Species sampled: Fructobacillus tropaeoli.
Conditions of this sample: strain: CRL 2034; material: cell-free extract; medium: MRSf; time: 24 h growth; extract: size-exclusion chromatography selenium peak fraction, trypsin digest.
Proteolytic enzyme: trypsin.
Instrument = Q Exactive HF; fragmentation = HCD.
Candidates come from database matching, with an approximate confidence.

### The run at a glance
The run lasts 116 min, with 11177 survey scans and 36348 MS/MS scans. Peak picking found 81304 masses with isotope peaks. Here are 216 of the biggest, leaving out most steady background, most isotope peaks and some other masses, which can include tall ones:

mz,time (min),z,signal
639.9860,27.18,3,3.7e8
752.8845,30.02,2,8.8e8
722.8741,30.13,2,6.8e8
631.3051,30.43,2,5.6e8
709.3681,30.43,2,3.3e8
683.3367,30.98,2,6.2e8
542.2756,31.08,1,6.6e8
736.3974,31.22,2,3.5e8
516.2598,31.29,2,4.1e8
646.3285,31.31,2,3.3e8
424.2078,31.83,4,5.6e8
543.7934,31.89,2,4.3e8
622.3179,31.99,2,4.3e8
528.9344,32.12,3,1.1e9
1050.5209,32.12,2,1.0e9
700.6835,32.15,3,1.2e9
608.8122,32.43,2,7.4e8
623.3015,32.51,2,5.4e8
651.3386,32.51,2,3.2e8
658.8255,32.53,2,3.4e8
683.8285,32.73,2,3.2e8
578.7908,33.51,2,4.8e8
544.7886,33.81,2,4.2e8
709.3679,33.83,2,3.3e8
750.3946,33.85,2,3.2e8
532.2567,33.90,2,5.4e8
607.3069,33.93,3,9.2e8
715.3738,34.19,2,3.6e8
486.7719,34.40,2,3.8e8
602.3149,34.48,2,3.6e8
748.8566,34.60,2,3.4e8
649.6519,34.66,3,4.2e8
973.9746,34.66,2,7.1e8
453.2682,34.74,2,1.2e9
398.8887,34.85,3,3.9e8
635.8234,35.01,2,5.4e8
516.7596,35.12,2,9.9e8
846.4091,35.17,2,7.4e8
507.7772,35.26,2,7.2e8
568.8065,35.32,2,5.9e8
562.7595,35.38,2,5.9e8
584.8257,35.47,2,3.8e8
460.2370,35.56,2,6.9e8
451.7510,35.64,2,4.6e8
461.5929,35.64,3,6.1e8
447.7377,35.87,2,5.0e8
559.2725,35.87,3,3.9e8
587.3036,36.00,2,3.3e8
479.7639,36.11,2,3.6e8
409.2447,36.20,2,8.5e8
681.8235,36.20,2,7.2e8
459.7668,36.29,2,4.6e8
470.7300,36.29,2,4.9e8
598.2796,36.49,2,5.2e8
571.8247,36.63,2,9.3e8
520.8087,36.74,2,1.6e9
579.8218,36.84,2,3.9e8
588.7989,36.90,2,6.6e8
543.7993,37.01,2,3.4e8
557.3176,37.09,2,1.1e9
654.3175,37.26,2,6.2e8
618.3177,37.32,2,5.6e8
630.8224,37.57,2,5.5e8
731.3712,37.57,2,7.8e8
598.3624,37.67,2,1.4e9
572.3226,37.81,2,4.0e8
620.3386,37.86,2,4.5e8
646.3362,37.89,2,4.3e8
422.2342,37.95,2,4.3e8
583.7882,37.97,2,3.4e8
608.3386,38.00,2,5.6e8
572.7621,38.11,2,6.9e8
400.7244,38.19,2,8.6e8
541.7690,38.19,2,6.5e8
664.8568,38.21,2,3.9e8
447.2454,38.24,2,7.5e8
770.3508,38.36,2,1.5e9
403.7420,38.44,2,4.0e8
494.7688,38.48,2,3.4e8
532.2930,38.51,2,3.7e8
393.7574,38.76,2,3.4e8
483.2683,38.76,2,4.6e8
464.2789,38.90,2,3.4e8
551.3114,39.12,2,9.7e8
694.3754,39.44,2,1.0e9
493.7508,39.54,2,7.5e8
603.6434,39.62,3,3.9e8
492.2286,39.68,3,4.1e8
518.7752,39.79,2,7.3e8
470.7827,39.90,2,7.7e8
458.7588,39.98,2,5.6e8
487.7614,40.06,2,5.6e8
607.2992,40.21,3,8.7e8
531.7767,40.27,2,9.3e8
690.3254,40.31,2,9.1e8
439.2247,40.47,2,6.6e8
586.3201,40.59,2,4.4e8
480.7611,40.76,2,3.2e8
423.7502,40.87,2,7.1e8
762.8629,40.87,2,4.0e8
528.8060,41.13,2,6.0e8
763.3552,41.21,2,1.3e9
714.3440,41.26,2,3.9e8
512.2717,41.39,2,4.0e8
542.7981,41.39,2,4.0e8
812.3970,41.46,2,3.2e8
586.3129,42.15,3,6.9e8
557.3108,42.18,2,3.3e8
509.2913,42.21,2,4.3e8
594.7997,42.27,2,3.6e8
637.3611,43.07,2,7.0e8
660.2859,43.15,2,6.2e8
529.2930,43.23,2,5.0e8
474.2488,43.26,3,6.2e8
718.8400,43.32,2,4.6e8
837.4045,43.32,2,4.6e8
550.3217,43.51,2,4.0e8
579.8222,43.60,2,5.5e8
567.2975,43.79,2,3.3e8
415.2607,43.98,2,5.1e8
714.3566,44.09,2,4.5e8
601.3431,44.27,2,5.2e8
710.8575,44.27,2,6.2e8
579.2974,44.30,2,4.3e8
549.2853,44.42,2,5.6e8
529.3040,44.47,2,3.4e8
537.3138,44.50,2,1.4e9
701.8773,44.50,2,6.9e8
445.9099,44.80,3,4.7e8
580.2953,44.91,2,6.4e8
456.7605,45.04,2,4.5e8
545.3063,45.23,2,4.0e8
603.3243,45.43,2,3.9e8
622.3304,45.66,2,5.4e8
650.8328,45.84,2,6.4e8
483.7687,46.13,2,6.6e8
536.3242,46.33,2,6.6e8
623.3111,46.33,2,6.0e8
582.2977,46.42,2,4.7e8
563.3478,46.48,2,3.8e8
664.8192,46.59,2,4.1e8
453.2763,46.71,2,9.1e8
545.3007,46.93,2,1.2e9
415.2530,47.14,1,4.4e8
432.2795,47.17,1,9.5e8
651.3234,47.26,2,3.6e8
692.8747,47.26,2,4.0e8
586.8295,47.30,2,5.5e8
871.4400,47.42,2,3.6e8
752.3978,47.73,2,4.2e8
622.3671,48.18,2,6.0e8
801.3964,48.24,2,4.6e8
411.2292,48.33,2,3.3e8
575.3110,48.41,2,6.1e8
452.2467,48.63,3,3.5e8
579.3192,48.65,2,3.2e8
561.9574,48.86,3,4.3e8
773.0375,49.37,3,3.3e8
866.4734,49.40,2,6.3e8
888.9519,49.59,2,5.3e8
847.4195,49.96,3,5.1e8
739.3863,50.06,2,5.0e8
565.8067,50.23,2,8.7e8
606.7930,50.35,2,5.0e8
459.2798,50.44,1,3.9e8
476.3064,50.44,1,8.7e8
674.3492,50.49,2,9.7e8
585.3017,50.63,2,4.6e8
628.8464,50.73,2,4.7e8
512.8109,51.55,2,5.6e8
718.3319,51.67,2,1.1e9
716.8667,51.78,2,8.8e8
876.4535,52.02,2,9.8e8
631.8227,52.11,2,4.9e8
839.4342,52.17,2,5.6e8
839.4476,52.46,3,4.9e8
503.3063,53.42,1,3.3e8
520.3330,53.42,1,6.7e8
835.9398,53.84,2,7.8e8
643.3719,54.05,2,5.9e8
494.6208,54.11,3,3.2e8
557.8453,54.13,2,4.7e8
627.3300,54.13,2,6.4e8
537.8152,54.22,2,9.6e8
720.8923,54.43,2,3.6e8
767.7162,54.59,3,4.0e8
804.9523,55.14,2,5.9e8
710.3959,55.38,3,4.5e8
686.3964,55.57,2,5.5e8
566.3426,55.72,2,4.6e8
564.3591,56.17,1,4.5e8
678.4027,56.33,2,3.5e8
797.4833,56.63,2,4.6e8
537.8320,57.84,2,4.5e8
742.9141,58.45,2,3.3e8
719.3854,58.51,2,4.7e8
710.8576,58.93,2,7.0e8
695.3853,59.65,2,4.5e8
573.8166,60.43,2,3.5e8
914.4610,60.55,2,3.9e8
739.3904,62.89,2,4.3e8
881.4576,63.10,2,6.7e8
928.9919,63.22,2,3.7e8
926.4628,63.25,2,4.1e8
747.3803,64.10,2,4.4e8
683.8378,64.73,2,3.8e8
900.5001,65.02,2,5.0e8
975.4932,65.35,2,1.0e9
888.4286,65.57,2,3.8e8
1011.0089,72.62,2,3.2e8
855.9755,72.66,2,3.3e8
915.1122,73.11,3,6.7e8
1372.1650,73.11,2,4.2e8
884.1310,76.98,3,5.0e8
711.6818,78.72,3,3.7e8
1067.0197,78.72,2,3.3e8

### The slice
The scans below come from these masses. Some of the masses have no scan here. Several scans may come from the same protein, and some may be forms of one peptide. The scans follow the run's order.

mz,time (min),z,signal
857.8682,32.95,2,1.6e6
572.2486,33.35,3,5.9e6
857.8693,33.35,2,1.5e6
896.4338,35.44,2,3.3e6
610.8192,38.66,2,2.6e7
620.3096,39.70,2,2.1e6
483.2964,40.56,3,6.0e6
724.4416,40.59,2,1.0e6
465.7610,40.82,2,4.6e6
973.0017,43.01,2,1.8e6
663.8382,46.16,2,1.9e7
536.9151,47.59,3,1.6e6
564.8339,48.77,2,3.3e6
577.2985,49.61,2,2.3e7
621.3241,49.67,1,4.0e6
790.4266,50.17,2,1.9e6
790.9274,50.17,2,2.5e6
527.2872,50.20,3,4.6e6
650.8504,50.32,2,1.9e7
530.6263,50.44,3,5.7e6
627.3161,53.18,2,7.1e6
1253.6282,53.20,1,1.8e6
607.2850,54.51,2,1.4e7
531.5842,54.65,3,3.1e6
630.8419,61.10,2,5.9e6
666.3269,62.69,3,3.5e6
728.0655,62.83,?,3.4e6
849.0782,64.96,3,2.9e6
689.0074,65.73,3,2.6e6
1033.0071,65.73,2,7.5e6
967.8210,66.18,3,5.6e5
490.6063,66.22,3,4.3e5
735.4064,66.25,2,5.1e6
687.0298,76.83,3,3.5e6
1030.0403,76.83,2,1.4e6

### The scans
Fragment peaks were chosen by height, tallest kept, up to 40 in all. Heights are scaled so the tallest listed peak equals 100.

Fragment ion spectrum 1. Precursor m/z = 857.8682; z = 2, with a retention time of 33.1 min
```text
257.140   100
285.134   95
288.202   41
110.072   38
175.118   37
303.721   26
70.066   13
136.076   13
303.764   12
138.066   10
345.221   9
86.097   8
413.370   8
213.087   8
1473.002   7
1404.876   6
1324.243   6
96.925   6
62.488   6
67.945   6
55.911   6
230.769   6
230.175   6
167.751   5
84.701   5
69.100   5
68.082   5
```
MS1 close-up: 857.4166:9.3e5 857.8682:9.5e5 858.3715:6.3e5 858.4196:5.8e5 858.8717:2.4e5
Peptide matches:
#1 HFPDEAAEQDDDAVR: 60%
Marked peaks: 70.07 is imm. P | 110.07 is imm. H | 175.12 is y(1) | 213.09 is PD internal | 257.14 is a(2) | 285.13 is b(2) | 345.22 is y(3)

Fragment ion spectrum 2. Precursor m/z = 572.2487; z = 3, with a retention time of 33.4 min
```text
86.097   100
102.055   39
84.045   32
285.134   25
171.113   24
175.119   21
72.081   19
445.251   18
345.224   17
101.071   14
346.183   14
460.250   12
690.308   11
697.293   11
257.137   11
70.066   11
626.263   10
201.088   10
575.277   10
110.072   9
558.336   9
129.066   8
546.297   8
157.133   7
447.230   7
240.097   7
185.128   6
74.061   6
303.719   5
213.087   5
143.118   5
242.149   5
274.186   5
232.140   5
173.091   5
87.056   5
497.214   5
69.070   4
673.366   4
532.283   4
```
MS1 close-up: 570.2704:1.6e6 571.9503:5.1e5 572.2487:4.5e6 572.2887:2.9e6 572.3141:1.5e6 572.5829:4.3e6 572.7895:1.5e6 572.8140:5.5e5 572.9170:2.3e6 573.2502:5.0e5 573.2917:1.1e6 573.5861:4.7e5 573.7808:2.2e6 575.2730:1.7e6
Peptide matches:
#1 HFPDEAAEQDDDAVR: 99%
Marked peaks: 70.07 is imm. P | 72.08 is imm. V | 84.05 is imm. E-H2O | 101.07 is imm. Q | 102.06 is imm. E | 110.07 is imm. H | 175.12 is y(1) | 257.14 is a(2) | 274.19 is y(2) | 285.13 is b(2) | 345.22 is y(3) | 460.25 is y(4) | 497.21 is b(4) | 575.28 is y(5) | 626.26 is b(5) | 690.31 is y(6) | 697.29 is b(6)

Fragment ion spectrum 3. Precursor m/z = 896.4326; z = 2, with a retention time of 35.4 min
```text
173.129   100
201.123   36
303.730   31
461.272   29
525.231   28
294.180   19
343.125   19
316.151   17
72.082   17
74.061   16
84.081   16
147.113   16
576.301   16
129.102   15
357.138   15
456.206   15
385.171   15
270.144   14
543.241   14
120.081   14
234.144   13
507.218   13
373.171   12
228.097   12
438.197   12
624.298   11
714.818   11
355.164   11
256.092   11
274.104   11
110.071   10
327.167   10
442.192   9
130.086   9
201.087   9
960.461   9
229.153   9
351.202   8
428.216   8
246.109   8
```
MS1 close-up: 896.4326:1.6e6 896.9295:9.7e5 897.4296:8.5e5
Peptide matches:
#1 TVDGTSVATPTADDGGISK: 90%
Marked peaks: 72.08 is imm. V | 74.06 is a(1) | 84.08 is imm. K-NH3 | 129.10 is y(1)-H2O | 130.09 is y(1)-NH3 | 147.11 is y(1) | 173.13 is a(2) | 201.12 is b(2) | 228.10 is GTS-H2O internal | 234.14 is y(2) | 246.11 is GTS internal | 256.09 is DGT-H2O internal | 270.14 is ATP internal | 274.10 is DGT internal | 316.15 is b(3) | 355.16 is b(4)-H2O | 373.17 is b(4) | 385.17 is PTAD internal | 456.21 is b(5)-H2O | 461.27 is y(5) | 543.24 is b(6)-H2O | 576.30 is y(6) | 960.46 is y(10)

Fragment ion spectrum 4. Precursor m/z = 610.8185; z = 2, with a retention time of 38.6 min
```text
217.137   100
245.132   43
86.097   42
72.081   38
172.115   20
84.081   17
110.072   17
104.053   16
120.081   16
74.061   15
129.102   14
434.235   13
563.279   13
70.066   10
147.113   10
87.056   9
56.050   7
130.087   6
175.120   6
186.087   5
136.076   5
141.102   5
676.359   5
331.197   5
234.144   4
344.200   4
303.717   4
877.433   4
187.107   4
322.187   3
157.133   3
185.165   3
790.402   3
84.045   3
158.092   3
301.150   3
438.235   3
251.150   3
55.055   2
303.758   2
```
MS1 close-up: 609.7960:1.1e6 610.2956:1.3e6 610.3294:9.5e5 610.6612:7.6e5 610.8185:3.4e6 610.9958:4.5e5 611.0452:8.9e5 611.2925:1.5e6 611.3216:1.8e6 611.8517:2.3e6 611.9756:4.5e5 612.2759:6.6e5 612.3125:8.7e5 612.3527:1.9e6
Peptide matches:
#1 MIVSNIEGTTR: 99%
Marked peaks: 72.08 is imm. V | 74.06 is imm. T | 84.05 is imm. E-H2O | 86.10 is imm. L/I | 87.06 is imm. N | 104.05 is imm. M | 158.09 is y(1)-NH3 | 175.12 is y(1) | 187.11 is VS internal | 217.14 is a(2) | 245.13 is b(2) | 301.15 is VSN internal | 344.20 is b(3) | 434.24 is y(4) | 563.28 is y(5) | 676.36 is y(6) | 790.40 is y(7) | 877.43 is y(8)

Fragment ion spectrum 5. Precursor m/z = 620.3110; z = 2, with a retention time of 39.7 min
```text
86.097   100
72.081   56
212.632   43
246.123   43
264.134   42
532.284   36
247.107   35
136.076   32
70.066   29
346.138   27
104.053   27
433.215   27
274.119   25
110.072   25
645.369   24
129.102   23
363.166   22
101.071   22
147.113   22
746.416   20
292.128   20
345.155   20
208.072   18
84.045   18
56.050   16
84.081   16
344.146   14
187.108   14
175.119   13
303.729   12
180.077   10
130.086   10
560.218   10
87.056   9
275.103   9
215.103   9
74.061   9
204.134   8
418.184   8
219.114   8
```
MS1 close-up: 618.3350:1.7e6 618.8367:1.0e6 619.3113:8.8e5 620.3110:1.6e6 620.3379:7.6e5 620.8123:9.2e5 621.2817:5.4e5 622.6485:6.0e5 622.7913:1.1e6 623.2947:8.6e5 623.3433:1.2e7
Peptide matches:
#1 QYAMTIVNSGR: 99%
Marked peaks: 72.08 is imm. V | 74.06 is imm. T | 84.05 is imm. Q-NH3 | 86.10 is imm. L/I | 87.06 is imm. N | 101.07 is a(1) | 104.05 is imm. M | 136.08 is imm. Y | 175.12 is y(1) | 264.13 is a(2) | 274.12 is b(2)-H2O | 275.10 is b(2)-NH3 | 292.13 is b(2) | 345.16 is b(3)-H2O | 346.14 is b(3)-NH3 | 363.17 is b(3) | 433.22 is y(4) | 532.28 is y(5) | 645.37 is y(6) | 746.42 is y(7)

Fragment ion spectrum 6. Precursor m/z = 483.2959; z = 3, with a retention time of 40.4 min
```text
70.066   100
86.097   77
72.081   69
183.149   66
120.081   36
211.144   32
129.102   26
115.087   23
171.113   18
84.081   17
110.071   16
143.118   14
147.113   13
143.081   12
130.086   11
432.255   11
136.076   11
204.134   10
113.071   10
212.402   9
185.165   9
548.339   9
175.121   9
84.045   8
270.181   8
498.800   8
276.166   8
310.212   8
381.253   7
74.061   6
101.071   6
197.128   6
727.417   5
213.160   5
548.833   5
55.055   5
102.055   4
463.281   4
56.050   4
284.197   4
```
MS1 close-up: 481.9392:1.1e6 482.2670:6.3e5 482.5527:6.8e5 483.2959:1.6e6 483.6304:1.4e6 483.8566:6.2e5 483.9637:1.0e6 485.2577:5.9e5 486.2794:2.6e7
Peptide matches:
#1 AAPIVAVVGRPNVGK: 99%
Marked peaks: 70.07 is imm. P | 72.08 is imm. V | 74.06 is y(1)²⁺ | 84.08 is imm. K-NH3 | 86.10 is imm. L/I | 115.09 is a(2) | 129.10 is y(1)-H2O | 130.09 is y(1)-NH3 | 143.08 is b(2) | 143.12 is VA-CO internal | 147.11 is y(1) | 171.11 is VA internal | 183.15 is PI-CO internal | 185.17 is IV-CO internal | 204.13 is y(2) | 211.14 is PI internal | 213.16 is IV internal | 270.18 is VAV internal | 284.20 is IVA internal | 310.21 is PIV internal | 463.28 is y(9)²⁺ | 498.80 is y(10)²⁺ | 548.34 is y(11)²⁺ | 727.42 is y(7)

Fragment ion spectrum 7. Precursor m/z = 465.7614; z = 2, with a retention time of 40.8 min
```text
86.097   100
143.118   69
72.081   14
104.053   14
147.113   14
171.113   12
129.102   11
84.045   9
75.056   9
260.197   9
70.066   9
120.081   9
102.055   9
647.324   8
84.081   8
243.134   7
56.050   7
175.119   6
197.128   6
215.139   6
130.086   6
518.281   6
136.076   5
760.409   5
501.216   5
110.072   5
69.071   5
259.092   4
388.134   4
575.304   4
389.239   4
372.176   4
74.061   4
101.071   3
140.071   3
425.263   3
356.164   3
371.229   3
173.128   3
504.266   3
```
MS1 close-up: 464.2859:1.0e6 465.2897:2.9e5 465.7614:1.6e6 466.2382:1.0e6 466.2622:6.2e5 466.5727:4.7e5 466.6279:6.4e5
Peptide matches:
#1 GIIEEEIK: 99%
Marked peaks: 84.05 is imm. E-H2O | 84.08 is imm. K-NH3 | 86.10 is imm. L/I | 102.06 is imm. E | 129.10 is y(1)-H2O | 130.09 is y(1)-NH3 | 143.12 is a(2) | 147.11 is y(1) | 171.11 is b(2) | 215.14 is IE-CO internal | 243.13 is IE internal | 259.09 is EE internal | 260.20 is y(2) | 371.23 is y(3)-H2O | 372.18 is IEE internal | 388.13 is EEE internal | 389.24 is y(3) | 501.22 is IEEE internal | 518.28 is y(4) | 647.32 is y(5) | 760.41 is y(6)

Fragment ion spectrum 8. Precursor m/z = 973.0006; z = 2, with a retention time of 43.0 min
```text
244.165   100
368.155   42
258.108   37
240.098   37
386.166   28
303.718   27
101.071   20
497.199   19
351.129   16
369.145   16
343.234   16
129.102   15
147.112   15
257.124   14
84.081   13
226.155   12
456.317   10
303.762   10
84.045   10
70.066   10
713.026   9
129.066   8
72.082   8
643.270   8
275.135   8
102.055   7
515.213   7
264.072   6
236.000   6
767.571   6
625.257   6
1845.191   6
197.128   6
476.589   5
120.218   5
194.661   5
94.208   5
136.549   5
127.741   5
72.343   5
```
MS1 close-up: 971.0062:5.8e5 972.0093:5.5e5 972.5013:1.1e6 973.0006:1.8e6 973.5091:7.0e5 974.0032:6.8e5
Peptide matches:
#1 EQQEQISSQTETVLVPK as its M+1 isotope: 99%
Marked peaks: 70.07 is imm. P | 72.08 is imm. V | 84.05 is imm. E-H2O | 84.08 is imm. K-NH3 | 101.07 is imm. Q | 102.06 is a(1) | 129.10 is y(1)-H2O | 147.11 is y(1) | 197.13 is VP internal | 226.16 is y(2)-H2O | 240.10 is b(2)-H2O | 244.17 is y(2) | 257.12 is QQ internal | 258.11 is b(2) | 343.23 is y(3) | 368.16 is b(3)-H2O | 386.17 is b(3) | 456.32 is y(4) | 497.20 is b(4)-H2O | 515.21 is b(4) | 625.26 is b(5)-H2O | 643.27 is b(5)

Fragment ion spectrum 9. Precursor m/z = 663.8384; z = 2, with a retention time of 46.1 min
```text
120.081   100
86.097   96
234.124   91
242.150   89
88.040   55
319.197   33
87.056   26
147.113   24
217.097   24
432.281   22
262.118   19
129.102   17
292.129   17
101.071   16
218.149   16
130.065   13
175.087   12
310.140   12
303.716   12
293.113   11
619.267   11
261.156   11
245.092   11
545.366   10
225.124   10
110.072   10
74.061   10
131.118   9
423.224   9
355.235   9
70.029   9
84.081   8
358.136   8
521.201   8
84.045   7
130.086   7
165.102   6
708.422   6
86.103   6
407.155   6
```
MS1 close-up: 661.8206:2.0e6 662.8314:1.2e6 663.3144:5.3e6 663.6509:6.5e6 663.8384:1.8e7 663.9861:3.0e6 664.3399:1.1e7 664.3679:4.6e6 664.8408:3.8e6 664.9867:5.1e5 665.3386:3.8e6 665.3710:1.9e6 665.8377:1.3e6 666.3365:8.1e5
Peptide matches:
#1 NFNDQYILTAK: 99%
Marked peaks: 74.06 is imm. T | 84.05 is imm. Q-NH3 | 84.08 is imm. K-NH3 | 86.10 is imm. L/I | 87.06 is a(1) | 88.04 is imm. D | 101.07 is imm. Q | 120.08 is imm. F | 129.10 is y(1)-H2O | 130.09 is y(1)-NH3 | 147.11 is y(1) | 218.15 is y(2) | 234.12 is a(2) | 245.09 is b(2)-NH3 | 262.12 is b(2) | 292.13 is QY internal | 319.20 is y(3) | 358.14 is NDQ internal | 407.16 is DQY internal | 432.28 is y(4) | 521.20 is NDQY internal | 545.37 is y(5) | 708.42 is y(6)

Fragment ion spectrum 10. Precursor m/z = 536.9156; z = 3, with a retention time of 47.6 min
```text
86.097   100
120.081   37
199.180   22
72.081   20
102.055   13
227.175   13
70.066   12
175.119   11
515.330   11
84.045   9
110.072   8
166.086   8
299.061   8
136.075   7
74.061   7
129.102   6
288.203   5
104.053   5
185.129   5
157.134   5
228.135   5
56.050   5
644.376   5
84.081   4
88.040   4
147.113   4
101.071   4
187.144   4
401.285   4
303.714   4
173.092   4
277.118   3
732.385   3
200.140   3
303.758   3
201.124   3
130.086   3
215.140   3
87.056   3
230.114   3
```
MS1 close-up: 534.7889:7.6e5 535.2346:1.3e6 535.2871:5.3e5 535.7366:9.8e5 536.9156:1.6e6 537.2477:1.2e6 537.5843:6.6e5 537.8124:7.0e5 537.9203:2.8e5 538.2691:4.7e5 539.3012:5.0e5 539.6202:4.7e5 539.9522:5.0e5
Peptide matches:
#1 DTHTM[Oxidation]TDFENLIR: 90%
Marked peaks: 74.06 is imm. T | 84.05 is imm. E-H2O | 86.10 is imm. L/I | 87.06 is imm. N | 88.04 is a(1) | 102.06 is imm. E | 104.05 is imm. M | 110.07 is imm. H | 120.08 is imm. F | 175.12 is y(1) | 199.18 is LI-CO internal | 200.14 is NL-CO internal | 227.18 is LI internal | 228.14 is NL internal | 277.12 is FE internal | 288.20 is y(2) | 401.29 is y(3) | 515.33 is y(4) | 644.38 is y(5)

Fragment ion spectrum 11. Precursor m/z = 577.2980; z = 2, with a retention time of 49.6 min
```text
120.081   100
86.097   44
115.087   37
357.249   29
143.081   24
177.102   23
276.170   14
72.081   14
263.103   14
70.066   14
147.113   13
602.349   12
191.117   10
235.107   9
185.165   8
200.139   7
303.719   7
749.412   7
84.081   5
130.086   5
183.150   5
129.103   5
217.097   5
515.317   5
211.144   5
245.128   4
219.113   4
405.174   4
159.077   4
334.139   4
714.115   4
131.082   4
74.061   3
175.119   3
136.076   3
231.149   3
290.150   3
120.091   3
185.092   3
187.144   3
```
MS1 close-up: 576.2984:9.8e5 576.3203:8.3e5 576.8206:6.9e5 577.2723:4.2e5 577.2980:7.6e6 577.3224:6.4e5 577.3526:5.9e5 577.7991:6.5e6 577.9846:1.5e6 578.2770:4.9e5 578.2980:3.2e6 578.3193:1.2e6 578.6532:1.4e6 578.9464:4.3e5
Peptide matches:
#1 AAFDFSGTPIK: 99%
Marked peaks: 70.07 is imm. P | 74.06 is imm. T | 84.08 is imm. K-NH3 | 86.10 is imm. L/I | 115.09 is a(2) | 120.08 is imm. F | 129.10 is y(1)-H2O | 130.09 is y(1)-NH3 | 131.08 is GT-CO internal | 143.08 is b(2) | 147.11 is y(1) | 159.08 is GT internal | 183.15 is PI-CO internal | 191.12 is AF-CO internal | 211.14 is PI internal | 217.10 is FS-H2O internal | 219.11 is AF internal | 235.11 is FS internal | 263.10 is FD internal | 290.15 is b(3) | 334.14 is AFD internal | 357.25 is y(3) | 405.17 is b(4) | 515.32 is y(5) | 602.35 is y(6) | 749.41 is y(7)

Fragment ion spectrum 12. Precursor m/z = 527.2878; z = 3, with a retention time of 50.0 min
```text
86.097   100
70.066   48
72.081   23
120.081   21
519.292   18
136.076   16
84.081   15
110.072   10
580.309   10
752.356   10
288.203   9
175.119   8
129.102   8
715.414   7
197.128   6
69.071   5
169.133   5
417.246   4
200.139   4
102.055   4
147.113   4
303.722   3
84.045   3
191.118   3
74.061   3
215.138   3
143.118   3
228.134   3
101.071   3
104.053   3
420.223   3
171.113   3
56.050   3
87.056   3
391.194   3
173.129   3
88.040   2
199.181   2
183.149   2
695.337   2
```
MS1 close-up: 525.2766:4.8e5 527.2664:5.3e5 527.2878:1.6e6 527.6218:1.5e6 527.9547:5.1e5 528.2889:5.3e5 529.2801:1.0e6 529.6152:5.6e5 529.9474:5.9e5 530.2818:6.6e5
Peptide matches:
#1 KYQVPVIGDYELR: 99%
Marked peaks: 70.07 is imm. P | 72.08 is imm. V | 84.05 is imm. E-H2O | 84.08 is imm. K-NH3 | 86.10 is imm. L/I | 88.04 is imm. D | 101.07 is imm. Q | 102.06 is imm. E | 136.08 is imm. Y | 143.12 is IG-CO internal | 169.13 is VP-CO internal | 171.11 is IG internal | 175.12 is y(1) | 197.13 is VP internal | 200.14 is QV-CO internal | 228.13 is QV internal | 288.20 is y(2) | 417.25 is y(3) | 420.22 is b(3) | 519.29 is b(4) | 580.31 is y(4) | 695.34 is y(5) | 715.41 is b(6) | 752.36 is y(6)

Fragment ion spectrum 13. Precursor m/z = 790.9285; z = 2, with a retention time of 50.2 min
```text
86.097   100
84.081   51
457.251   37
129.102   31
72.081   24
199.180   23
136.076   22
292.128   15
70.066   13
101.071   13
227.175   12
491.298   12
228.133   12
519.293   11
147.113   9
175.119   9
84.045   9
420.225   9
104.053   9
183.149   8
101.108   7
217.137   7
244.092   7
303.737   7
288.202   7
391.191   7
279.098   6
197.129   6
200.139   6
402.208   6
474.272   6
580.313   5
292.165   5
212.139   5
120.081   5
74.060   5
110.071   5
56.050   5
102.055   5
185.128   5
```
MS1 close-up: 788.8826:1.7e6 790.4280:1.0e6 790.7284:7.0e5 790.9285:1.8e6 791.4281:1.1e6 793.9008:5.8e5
Peptide matches:
#1 KYQVPVIGDYELR as its M+1 isotope: 75%
Marked peaks: 70.07 is imm. P | 72.08 is imm. V | 84.05 is imm. E-H2O | 84.08 is imm. K-NH3 | 86.10 is imm. L/I | 101.07 is imm. Q | 101.11 is a(1) | 102.06 is imm. E | 136.08 is imm. Y | 175.12 is y(1) | 197.13 is VP internal | 200.14 is QV-CO internal | 228.13 is QV internal | 279.10 is DY internal | 288.20 is y(2) | 292.13 is YQ internal | 292.17 is b(2) | 420.23 is b(3) | 491.30 is a(4) | 519.29 is b(4) | 580.31 is y(4)

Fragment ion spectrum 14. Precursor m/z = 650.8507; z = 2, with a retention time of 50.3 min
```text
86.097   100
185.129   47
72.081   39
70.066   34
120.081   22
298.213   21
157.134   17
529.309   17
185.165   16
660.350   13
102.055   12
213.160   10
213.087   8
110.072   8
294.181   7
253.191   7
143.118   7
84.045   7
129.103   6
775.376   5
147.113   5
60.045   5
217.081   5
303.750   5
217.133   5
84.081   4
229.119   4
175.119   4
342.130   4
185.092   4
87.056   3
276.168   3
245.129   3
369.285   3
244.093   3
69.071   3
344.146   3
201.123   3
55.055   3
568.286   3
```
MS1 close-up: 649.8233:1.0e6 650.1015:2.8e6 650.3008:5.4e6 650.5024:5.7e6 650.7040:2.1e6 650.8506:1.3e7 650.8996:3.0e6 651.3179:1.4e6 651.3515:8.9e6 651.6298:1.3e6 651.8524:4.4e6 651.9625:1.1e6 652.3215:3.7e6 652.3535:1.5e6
Peptide matches:
#1 IAIVEDMPGVTR: 99%
Marked peaks: 70.07 is imm. P | 72.08 is imm. V | 84.05 is imm. E-H2O | 86.10 is imm. L/I | 102.06 is imm. E | 157.13 is a(2) | 175.12 is y(1) | 185.13 is b(2) | 185.17 is IV-CO internal | 201.12 is VT internal | 213.16 is IV internal | 229.12 is VE internal | 276.17 is y(2) | 298.21 is b(3) | 344.15 is VED internal | 529.31 is y(5) | 660.35 is y(6) | 775.38 is y(7)

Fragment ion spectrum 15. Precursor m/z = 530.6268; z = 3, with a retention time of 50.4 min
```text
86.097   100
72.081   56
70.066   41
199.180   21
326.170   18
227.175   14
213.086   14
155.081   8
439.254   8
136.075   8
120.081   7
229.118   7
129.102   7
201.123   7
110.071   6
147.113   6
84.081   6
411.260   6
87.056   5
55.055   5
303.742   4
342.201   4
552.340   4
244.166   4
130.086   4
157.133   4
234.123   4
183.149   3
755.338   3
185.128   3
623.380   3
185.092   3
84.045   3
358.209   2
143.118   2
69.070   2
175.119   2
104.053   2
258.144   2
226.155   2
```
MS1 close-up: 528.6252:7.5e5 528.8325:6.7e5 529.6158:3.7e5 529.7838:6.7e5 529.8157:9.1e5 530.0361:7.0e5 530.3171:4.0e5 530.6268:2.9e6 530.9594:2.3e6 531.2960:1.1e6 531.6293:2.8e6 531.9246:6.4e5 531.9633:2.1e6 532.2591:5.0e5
Peptide matches:
#1 LPDLILAVNDNHQK: 90%
Marked peaks: 70.07 is imm. P | 72.08 is imm. V | 84.05 is imm. Q-NH3 | 84.08 is imm. K-NH3 | 86.10 is imm. L/I | 87.06 is imm. N | 110.07 is imm. H | 129.10 is y(1)-H2O | 130.09 is y(1)-NH3 | 147.11 is y(1) | 157.13 is LA-CO internal | 183.15 is a(2) | 185.09 is PD-CO internal | 185.13 is LA internal | 199.18 is LI-CO internal | 201.12 is DL-CO internal | 213.09 is PD internal | 227.18 is LI internal | 229.12 is DL internal | 258.14 is y(2)-NH3 | 326.17 is b(3) | 342.20 is DLI internal | 411.26 is a(4) | 439.25 is b(4) | 552.34 is b(5) | 755.34 is y(6)

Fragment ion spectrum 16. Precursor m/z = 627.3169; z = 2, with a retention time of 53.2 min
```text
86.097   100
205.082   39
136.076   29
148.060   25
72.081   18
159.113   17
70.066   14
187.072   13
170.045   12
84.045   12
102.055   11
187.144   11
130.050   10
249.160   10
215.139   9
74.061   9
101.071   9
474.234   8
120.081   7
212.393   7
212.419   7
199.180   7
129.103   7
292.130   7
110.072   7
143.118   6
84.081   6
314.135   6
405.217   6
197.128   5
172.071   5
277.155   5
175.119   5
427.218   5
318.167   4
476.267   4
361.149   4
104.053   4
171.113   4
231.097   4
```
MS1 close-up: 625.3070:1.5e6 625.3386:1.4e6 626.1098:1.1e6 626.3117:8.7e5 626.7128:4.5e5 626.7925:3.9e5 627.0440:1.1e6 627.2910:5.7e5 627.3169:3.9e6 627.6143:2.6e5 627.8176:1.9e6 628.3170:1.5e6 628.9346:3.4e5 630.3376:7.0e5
Peptide matches:
#1 IYQSITETLGE: 99%
Marked peaks: 74.06 is imm. T | 84.05 is imm. E-H2O | 86.10 is imm. L/I | 101.07 is imm. Q | 102.06 is imm. E | 130.05 is y(1)-H2O | 136.08 is imm. Y | 143.12 is LG-CO internal | 148.06 is y(1) | 171.11 is LG internal | 187.07 is y(2)-H2O | 187.14 is IT-CO internal | 197.13 is IT-H2O internal | 205.08 is y(2) | 215.14 is IT internal | 231.10 is TE internal | 249.16 is a(2) | 277.16 is b(2) | 292.13 is YQ internal | 318.17 is y(3) | 405.22 is b(3) | 474.23 is b(4)-H2O

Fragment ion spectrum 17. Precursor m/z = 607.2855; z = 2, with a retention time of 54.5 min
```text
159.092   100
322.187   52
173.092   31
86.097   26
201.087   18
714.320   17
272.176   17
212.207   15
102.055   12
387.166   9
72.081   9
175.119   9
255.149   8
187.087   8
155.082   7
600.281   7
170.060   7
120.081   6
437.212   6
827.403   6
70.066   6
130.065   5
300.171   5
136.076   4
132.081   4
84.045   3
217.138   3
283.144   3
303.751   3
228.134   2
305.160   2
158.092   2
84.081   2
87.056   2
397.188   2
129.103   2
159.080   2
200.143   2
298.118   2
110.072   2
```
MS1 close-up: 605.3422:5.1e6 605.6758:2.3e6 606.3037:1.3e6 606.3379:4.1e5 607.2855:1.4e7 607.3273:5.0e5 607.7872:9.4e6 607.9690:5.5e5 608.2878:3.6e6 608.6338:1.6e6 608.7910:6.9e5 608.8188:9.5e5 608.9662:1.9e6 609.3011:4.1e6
Peptide matches:
#1 AEWLNYDFR: 99%
Marked peaks: 84.05 is imm. E-H2O | 86.10 is imm. L/I | 87.06 is imm. N | 102.06 is imm. E | 120.08 is imm. F | 136.08 is imm. Y | 158.09 is y(1)-NH3 | 159.09 is imm. W | 173.09 is a(2) | 175.12 is y(1) | 201.09 is b(2) | 228.13 is LN internal | 272.18 is WL-CO internal | 300.17 is WL internal | 305.16 is y(2)-NH3 | 322.19 is y(2) | 387.17 is b(3) | 437.21 is y(3) | 600.28 is y(4) | 714.32 is y(5) | 827.40 is y(6)

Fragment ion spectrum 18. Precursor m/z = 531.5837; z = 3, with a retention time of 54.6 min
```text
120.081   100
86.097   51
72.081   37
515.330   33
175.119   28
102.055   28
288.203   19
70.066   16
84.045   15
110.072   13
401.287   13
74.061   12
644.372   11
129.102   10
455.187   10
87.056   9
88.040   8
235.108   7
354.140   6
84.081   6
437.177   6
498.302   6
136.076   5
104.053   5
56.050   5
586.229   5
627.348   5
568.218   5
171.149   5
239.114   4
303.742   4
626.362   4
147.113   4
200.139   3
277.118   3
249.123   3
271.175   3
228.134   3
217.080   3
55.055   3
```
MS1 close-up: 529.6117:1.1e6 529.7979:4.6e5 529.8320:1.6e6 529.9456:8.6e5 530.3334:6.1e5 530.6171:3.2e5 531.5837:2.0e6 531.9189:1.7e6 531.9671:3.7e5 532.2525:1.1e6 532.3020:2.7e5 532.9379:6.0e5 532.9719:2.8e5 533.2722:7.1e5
Against scan 10, the neutral mass is about 16.00 Da lighter. The peaks in common include scan 10's y(1), y(2), y(3), y(4) and y(5).
Peptide matches:
#1 DTHTMTDFENLIR: 99%
Marked peaks: 74.06 is imm. T | 84.05 is imm. E-H2O | 86.10 is imm. L/I | 87.06 is imm. N | 88.04 is a(1) | 102.06 is imm. E | 104.05 is imm. M | 110.07 is imm. H | 120.08 is imm. F | 175.12 is y(1) | 200.14 is NL-CO internal | 217.08 is b(2) | 228.13 is NL internal | 239.11 is TH internal | 249.12 is FE-CO internal | 271.18 is y(2)-NH3 | 277.12 is FE internal | 288.20 is y(2) | 354.14 is b(3) | 401.29 is y(3) | 437.18 is b(4)-H2O | 455.19 is b(4) | 498.30 is y(4)-NH3 | 515.33 is y(4) | 568.22 is b(5)-H2O | 586.23 is b(5) | 626.36 is y(5)-H2O | 627.35 is y(5)-NH3 | 644.37 is y(5)

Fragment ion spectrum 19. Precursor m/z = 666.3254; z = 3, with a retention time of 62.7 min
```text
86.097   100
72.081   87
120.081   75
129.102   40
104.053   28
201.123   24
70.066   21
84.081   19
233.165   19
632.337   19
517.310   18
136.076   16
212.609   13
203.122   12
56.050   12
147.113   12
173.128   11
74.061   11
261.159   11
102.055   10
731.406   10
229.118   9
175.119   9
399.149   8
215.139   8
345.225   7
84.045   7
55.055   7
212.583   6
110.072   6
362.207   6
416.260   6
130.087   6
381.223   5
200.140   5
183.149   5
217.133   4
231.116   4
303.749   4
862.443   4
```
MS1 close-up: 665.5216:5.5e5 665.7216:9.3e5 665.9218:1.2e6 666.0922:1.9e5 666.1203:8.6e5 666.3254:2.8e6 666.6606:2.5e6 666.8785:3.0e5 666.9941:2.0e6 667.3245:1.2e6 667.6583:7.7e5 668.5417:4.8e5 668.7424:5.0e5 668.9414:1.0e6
Peptide matches:
#1 FITPEGDEFVMVDTAGIR: 99%
Marked peaks: 70.07 is imm. P | 72.08 is imm. V | 74.06 is imm. T | 84.05 is imm. E-H2O | 86.10 is imm. L/I | 102.06 is imm. E | 104.05 is imm. M | 120.08 is imm. F | 175.12 is y(1) | 203.12 is VM-CO internal | 215.14 is IT internal | 231.12 is VM internal | 233.17 is a(2) | 261.16 is b(2) | 345.23 is y(3) | 362.21 is b(3) | 399.15 is PEGD internal | 416.26 is y(4) | 517.31 is y(5) | 632.34 is y(6) | 731.41 is y(7) | 862.44 is y(8)

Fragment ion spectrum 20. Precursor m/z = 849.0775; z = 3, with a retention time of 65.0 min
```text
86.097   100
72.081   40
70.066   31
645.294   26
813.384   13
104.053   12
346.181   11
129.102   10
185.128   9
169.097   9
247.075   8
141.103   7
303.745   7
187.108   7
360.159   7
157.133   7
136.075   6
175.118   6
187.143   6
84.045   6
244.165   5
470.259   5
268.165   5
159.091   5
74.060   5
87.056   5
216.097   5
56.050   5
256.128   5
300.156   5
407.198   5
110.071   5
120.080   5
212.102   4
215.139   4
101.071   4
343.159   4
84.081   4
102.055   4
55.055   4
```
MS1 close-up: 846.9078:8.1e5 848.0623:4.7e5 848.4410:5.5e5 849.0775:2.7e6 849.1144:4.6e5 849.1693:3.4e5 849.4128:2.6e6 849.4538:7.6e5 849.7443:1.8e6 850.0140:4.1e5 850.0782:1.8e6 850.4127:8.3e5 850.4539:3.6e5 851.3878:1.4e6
Peptide matches:
#1 VSSSTLNDVLMDALATNPAPSDNGR: 60%
Marked peaks: 70.07 is imm. P | 72.08 is imm. V | 74.06 is imm. T | 86.10 is imm. L/I | 87.06 is imm. N | 104.05 is imm. M | 157.13 is AL-CO internal | 169.10 is b(2)-H2O | 175.12 is y(1) | 185.13 is AL internal | 187.11 is b(2) | 187.14 is TL-CO internal | 212.10 is NP internal | 215.14 is TL internal | 216.10 is TN internal | 247.08 is MD internal | 256.13 is b(3)-H2O | 300.16 is DAL internal | 343.16 is b(4)-H2O | 346.18 is y(3) | 360.16 is LMD internal | 407.20 is y(8)²⁺ | 645.29 is y(6) | 813.38 is y(8)

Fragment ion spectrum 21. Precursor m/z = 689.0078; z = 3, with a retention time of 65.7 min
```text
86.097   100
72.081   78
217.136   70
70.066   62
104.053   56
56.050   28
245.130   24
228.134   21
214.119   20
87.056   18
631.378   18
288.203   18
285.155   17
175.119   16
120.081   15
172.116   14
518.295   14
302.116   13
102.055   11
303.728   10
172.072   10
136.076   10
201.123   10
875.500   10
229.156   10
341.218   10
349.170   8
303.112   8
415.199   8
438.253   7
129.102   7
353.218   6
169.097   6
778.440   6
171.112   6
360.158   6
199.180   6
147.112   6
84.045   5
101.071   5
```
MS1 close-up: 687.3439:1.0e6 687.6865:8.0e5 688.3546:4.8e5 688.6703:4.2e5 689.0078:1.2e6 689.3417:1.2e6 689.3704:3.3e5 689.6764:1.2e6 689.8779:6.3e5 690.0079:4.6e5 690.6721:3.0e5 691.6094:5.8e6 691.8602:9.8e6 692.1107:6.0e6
Peptide matches:
#1 MIDTGGLEMGNAPFLTEIR: 90%
Marked peaks: 70.07 is imm. P | 84.05 is imm. E-H2O | 86.10 is imm. L/I | 87.06 is imm. N | 102.06 is imm. E | 104.05 is imm. M | 120.08 is imm. F | 169.10 is AP internal | 171.11 is GL internal | 172.07 is GN internal | 175.12 is y(1) | 217.14 is a(2) | 228.13 is GGL internal | 245.13 is b(2) | 288.20 is y(2) | 303.11 is MGN internal | 360.16 is b(3) | 438.25 is y(7)²⁺ | 518.30 is y(4) | 631.38 is y(5) | 778.44 is y(6) | 875.50 is y(7)

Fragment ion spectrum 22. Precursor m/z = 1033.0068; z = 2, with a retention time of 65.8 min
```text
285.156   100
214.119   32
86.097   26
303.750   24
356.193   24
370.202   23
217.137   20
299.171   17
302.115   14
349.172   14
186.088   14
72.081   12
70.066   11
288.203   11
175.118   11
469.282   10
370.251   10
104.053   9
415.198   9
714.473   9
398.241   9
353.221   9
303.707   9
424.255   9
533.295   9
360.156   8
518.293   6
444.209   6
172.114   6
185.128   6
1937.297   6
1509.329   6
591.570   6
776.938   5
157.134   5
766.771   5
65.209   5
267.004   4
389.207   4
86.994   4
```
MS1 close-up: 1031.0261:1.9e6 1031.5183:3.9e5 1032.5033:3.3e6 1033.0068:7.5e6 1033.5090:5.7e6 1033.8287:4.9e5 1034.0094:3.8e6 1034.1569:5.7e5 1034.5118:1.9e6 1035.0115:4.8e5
The same neutral mass as scan 21, in a different charge state and at about the same time. Recurring here: scan 21's b(3), y(1), y(2) and y(4).
Peptide matches:
#1 MIDTGGLEMGNAPFLTEIR: 60%
#2 VNAIAPGM[Oxidation]IVSDMTDALSDK as its M+1 isotope: 20%
Marked peaks (best match): 70.07 is imm. P | 86.10 is imm. L/I | 104.05 is imm. M | 175.12 is y(1) | 217.14 is a(2) | 288.20 is y(2) | 360.16 is b(3) | 518.29 is y(4)

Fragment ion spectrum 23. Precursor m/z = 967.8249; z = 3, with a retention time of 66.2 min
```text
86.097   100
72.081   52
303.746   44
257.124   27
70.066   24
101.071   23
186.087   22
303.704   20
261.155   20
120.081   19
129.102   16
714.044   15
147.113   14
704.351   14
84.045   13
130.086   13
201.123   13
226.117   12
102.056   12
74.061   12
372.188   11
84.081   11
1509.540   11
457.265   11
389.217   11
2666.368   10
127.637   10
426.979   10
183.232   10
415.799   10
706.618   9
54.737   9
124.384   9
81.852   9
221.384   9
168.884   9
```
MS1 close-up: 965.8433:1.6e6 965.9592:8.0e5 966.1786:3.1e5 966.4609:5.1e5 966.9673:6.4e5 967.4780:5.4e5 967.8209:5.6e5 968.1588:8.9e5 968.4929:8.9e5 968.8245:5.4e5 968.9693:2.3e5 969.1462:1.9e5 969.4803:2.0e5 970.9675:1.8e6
Peptide matches:
#1 ANAQTTVDNLNSTIASLNQQISDLQNK: 60%
Marked peaks: 72.08 is imm. V | 74.06 is y(1)²⁺ | 84.05 is imm. Q-NH3 | 84.08 is imm. K-NH3 | 86.10 is imm. L/I | 101.07 is imm. Q | 129.10 is y(1)-H2O | 130.09 is y(1)-NH3 | 147.11 is y(1) | 186.09 is b(2) | 201.12 is TV internal | 257.12 is b(3) | 261.16 is y(2) | 372.19 is y(3)-NH3 | 389.22 is y(3) | 704.35 is y(6)

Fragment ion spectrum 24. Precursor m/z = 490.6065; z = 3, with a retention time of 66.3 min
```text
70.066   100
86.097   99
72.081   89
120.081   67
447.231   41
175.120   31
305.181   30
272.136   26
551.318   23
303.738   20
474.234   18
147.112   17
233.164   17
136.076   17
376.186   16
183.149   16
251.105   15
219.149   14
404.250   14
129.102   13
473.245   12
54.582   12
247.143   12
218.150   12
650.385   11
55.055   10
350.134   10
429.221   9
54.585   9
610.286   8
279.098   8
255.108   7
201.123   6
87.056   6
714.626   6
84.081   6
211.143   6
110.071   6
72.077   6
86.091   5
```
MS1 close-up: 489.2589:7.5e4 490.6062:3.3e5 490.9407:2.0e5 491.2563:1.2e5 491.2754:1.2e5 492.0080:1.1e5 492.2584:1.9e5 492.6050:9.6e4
Peptide matches:
#1 FLDYAPIVFVSAK: 99%
Marked peaks: 70.07 is imm. P | 72.08 is imm. V | 84.08 is imm. K-NH3 | 86.10 is imm. L/I | 120.08 is imm. F | 129.10 is y(1)-H2O | 136.08 is imm. Y | 147.11 is y(1) | 183.15 is PI-CO internal | 201.12 is y(2)-NH3 | 211.14 is PI internal | 218.15 is y(2) | 219.15 is VF-CO internal | 233.16 is a(2) | 247.14 is VF internal | 251.11 is DY-CO internal | 279.10 is DY internal | 305.18 is y(3) | 350.13 is DYA internal | 376.19 is b(3) | 404.25 is y(4) | 551.32 is y(5) | 610.29 is b(5) | 650.39 is y(6)

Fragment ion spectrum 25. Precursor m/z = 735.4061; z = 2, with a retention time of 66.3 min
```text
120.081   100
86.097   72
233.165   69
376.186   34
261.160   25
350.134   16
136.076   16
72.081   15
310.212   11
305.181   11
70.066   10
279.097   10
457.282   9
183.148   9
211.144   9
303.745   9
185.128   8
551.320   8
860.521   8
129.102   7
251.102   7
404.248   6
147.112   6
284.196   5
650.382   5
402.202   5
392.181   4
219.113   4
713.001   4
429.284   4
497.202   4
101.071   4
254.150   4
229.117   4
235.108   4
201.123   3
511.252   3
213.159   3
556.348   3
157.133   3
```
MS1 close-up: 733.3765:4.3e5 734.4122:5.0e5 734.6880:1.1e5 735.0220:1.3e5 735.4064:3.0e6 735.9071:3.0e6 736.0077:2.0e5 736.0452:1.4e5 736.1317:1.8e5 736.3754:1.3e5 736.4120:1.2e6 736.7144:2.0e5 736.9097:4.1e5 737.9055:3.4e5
Same neutral mass as scan 24, in a different charge state and at about the same time. Recurring here: that scan's b(3), y(1), y(3), y(4), y(5) and y(6).
Peptide matches:
#1 FLDYAPIVFVSAK: 99%
Marked peaks: 70.07 is imm. P | 72.08 is imm. V | 86.10 is imm. L/I | 120.08 is imm. F | 129.10 is y(1)-H2O | 136.08 is imm. Y | 147.11 is y(1) | 183.15 is PI-CO internal | 201.12 is y(2)-NH3 | 211.14 is PI internal | 213.16 is IV internal | 229.12 is LD internal | 233.17 is a(2) | 235.11 is YA internal | 251.10 is DY-CO internal | 261.16 is b(2) | 279.10 is DY internal | 305.18 is y(3) | 310.21 is PIV internal | 350.13 is DYA internal | 376.19 is b(3) | 392.18 is LDY internal | 404.25 is y(4) | 457.28 is y(9)-H2O²⁺ | 551.32 is y(5) | 556.35 is PIVFV internal | 650.38 is y(6) | 860.52 is y(8)

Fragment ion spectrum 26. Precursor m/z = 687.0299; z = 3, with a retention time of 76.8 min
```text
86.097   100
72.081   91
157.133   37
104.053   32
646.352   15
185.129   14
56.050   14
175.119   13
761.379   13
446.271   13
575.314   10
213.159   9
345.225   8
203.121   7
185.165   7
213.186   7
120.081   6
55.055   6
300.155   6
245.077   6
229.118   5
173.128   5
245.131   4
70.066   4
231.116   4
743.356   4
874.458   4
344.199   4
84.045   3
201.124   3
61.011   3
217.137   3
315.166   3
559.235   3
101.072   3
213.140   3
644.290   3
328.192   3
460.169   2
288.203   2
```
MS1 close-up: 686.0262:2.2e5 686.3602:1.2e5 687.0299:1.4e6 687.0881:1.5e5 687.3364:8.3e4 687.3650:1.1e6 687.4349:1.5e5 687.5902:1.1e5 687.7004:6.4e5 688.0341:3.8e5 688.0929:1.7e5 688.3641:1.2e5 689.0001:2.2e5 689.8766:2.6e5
Peptide matches:
#1 AIDESQVVLMVLDAETGIR: 99%
Marked peaks: 72.08 is imm. V | 84.05 is imm. E-H2O | 86.10 is imm. L/I | 101.07 is imm. Q | 104.05 is imm. M | 157.13 is a(2) | 175.12 is y(1) | 185.13 is b(2) | 185.17 is VL-CO internal | 201.12 is ID-CO internal | 203.12 is MV-CO internal | 213.16 is VL internal | 217.14 is LM-CO internal | 229.12 is ID internal | 231.12 is MV internal | 245.08 is DE internal | 245.13 is LM internal | 288.20 is y(2) | 300.16 is b(3) | 315.17 is y(6)-NH3²⁺ | 344.20 is VLM internal | 345.23 is y(3) | 446.27 is y(4) | 460.17 is DESQ internal | 575.31 is y(5) | 644.29 is b(6) | 646.35 is y(6) | 743.36 is b(7) | 761.38 is y(7) | 874.46 is y(8)

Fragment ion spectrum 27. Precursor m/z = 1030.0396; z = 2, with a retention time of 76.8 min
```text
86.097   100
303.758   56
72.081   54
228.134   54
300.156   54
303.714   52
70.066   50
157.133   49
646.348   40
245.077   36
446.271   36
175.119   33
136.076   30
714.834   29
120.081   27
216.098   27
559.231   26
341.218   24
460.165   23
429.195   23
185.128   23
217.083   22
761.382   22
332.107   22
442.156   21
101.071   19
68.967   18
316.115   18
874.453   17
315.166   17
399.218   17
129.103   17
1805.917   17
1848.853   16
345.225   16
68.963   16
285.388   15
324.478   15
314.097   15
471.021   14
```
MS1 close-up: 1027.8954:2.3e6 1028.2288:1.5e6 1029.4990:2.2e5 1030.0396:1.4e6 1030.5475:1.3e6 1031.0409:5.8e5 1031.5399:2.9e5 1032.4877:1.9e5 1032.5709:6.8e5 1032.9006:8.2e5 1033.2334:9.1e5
Same neutral mass as scan 26, in a different charge state and at about the same time. Shared peaks include that scan's b(2), b(3), y(1), y(3), y(4), y(6), y(7) and y(8).
Peptide matches:
#1 AIDESQVVLMVLDAETGIR: 99%
Marked peaks: 72.08 is imm. V | 86.10 is imm. L/I | 101.07 is imm. Q | 157.13 is a(2) | 175.12 is y(1) | 185.13 is b(2) | 300.16 is b(3) | 314.10 is DES-H2O internal | 315.17 is SQV internal | 316.12 is DAE internal | 332.11 is DES internal | 345.23 is y(3) | 429.20 is b(4) | 446.27 is y(4) | 460.17 is DESQ internal | 646.35 is y(6) | 761.38 is y(7) | 874.45 is y(8)

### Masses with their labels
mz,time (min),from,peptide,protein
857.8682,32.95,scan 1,HFPDEAAEQDDDAVR (uncertain),"der, if the peptide is right"
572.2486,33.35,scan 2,HFPDEAAEQDDDAVR,der
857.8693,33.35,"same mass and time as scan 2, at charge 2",HFPDEAAEQDDDAVR,der
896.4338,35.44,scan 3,TVDGTSVATPTADDGGISK,Gram-positive cocci surface proteins LPxTG domain-containing protein (A0ABM9MSC5)
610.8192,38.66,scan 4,MIVSNIEGTTR,der
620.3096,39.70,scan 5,QYAMTIVNSGR,Gram-positive cocci surface proteins LPxTG domain-containing protein (A0ABM9MSC5)
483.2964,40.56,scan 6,AAPIVAVVGRPNVGK,der
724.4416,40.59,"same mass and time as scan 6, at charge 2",AAPIVAVVGRPNVGK,der
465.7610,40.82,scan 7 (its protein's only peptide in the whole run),GIIEEEIK,M16 family (PqqL) (A0ABM9MQ61) (rests on one peptide)
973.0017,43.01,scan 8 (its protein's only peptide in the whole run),EQQEQISSQTETVLVPK as its M+1 isotope,M16 family (PqqL) (A0ABM9MQ61) (rests on one peptide)
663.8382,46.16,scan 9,NFNDQYILTAK,NrdF-interacting activator of class Ib ribonucleotide reductase (NrdI) (A0A3F3H0H1)
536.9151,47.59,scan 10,DTHTM[Oxidation]TDFENLIR,der
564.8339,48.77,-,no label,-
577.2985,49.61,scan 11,AAFDFSGTPIK,der
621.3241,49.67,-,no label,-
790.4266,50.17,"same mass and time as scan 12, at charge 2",KYQVPVIGDYELR,NrdF-interacting activator of class Ib ribonucleotide reductase (NrdI) (A0A3F3H0H1)
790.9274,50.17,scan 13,KYQVPVIGDYELR as its M+1 isotope (uncertain),"NrdF-interacting activator of class Ib ribonucleotide reductase (NrdI) (A0A3F3H0H1), if the peptide is right"
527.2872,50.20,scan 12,KYQVPVIGDYELR,NrdF-interacting activator of class Ib ribonucleotide reductase (NrdI) (A0A3F3H0H1)
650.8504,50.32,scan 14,IAIVEDMPGVTR,der
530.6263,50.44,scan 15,LPDLILAVNDNHQK,der
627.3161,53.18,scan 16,IYQSITETLGE,NrdF-interacting activator of class Ib ribonucleotide reductase (NrdI) (A0A3F3H0H1)
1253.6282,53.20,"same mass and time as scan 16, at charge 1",IYQSITETLGE,NrdF-interacting activator of class Ib ribonucleotide reductase (NrdI) (A0A3F3H0H1)
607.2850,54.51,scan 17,AEWLNYDFR,der
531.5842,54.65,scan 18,DTHTMTDFENLIR,der
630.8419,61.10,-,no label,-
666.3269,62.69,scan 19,FITPEGDEFVMVDTAGIR,der
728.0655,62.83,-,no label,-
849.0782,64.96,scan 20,VSSSTLNDVLMDALATNPAPSDNGR (uncertain),"der, if the peptide is right"
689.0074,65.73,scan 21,MIDTGGLEMGNAPFLTEIR,der
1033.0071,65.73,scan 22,MIDTGGLEMGNAPFLTEIR (uncertain),"der, if the peptide is right"
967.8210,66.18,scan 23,ANAQTTVDNLNSTIASLNQQISDLQNK (uncertain),"Gram-positive cocci surface proteins LPxTG domain-containing protein (A0ABM9MSC5), if the peptide is right"
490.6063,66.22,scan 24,FLDYAPIVFVSAK,der
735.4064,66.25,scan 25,FLDYAPIVFVSAK,der
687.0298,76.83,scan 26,AIDESQVVLMVLDAETGIR,der
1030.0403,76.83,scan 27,AIDESQVVLMVLDAETGIR,der

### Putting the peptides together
- Scans 2, 4, 6, 10, 11, 14, 15, 17, 18, 19, 21, 24, 25, 26 and 27: 12 peptides of GTPase Der (der, A0ABM9MLR9). These scans cover residues 2-16, 28-39, 46-73, 162-176, 200-210, 217-234, 254-272, 302-314, 319-331, 339-352 and 419-429 of its 436 residues. Scans 1, 20 and 22 may belong here too.
- Scans 3 and 5: 2 peptides of Gram-positive cocci surface proteins LPxTG domain-containing protein (R53137_KAKDMLNK_00586, A0ABM9MSC5). These scans cover residues 165-183 and 243-253 of its 878 residues. Scan 23 may belong here too.
- Scans 7 and 8: 2 peptides of M16 family (PqqL) (R53137_KAKDMLNK_00410, A0ABM9MQ61). These scans cover residues 133-140 and 215-231 of its 422 residues.
- Scans 9, 12 and 16: 3 peptides of NrdF-interacting activator of class Ib ribonucleotide reductase (NrdI) (FTRO_0060900, A0A3F3H0H1). These scans cover residues 100-110, 115-127 and 136-146 of its 146 residues. Scan 13 may belong here too.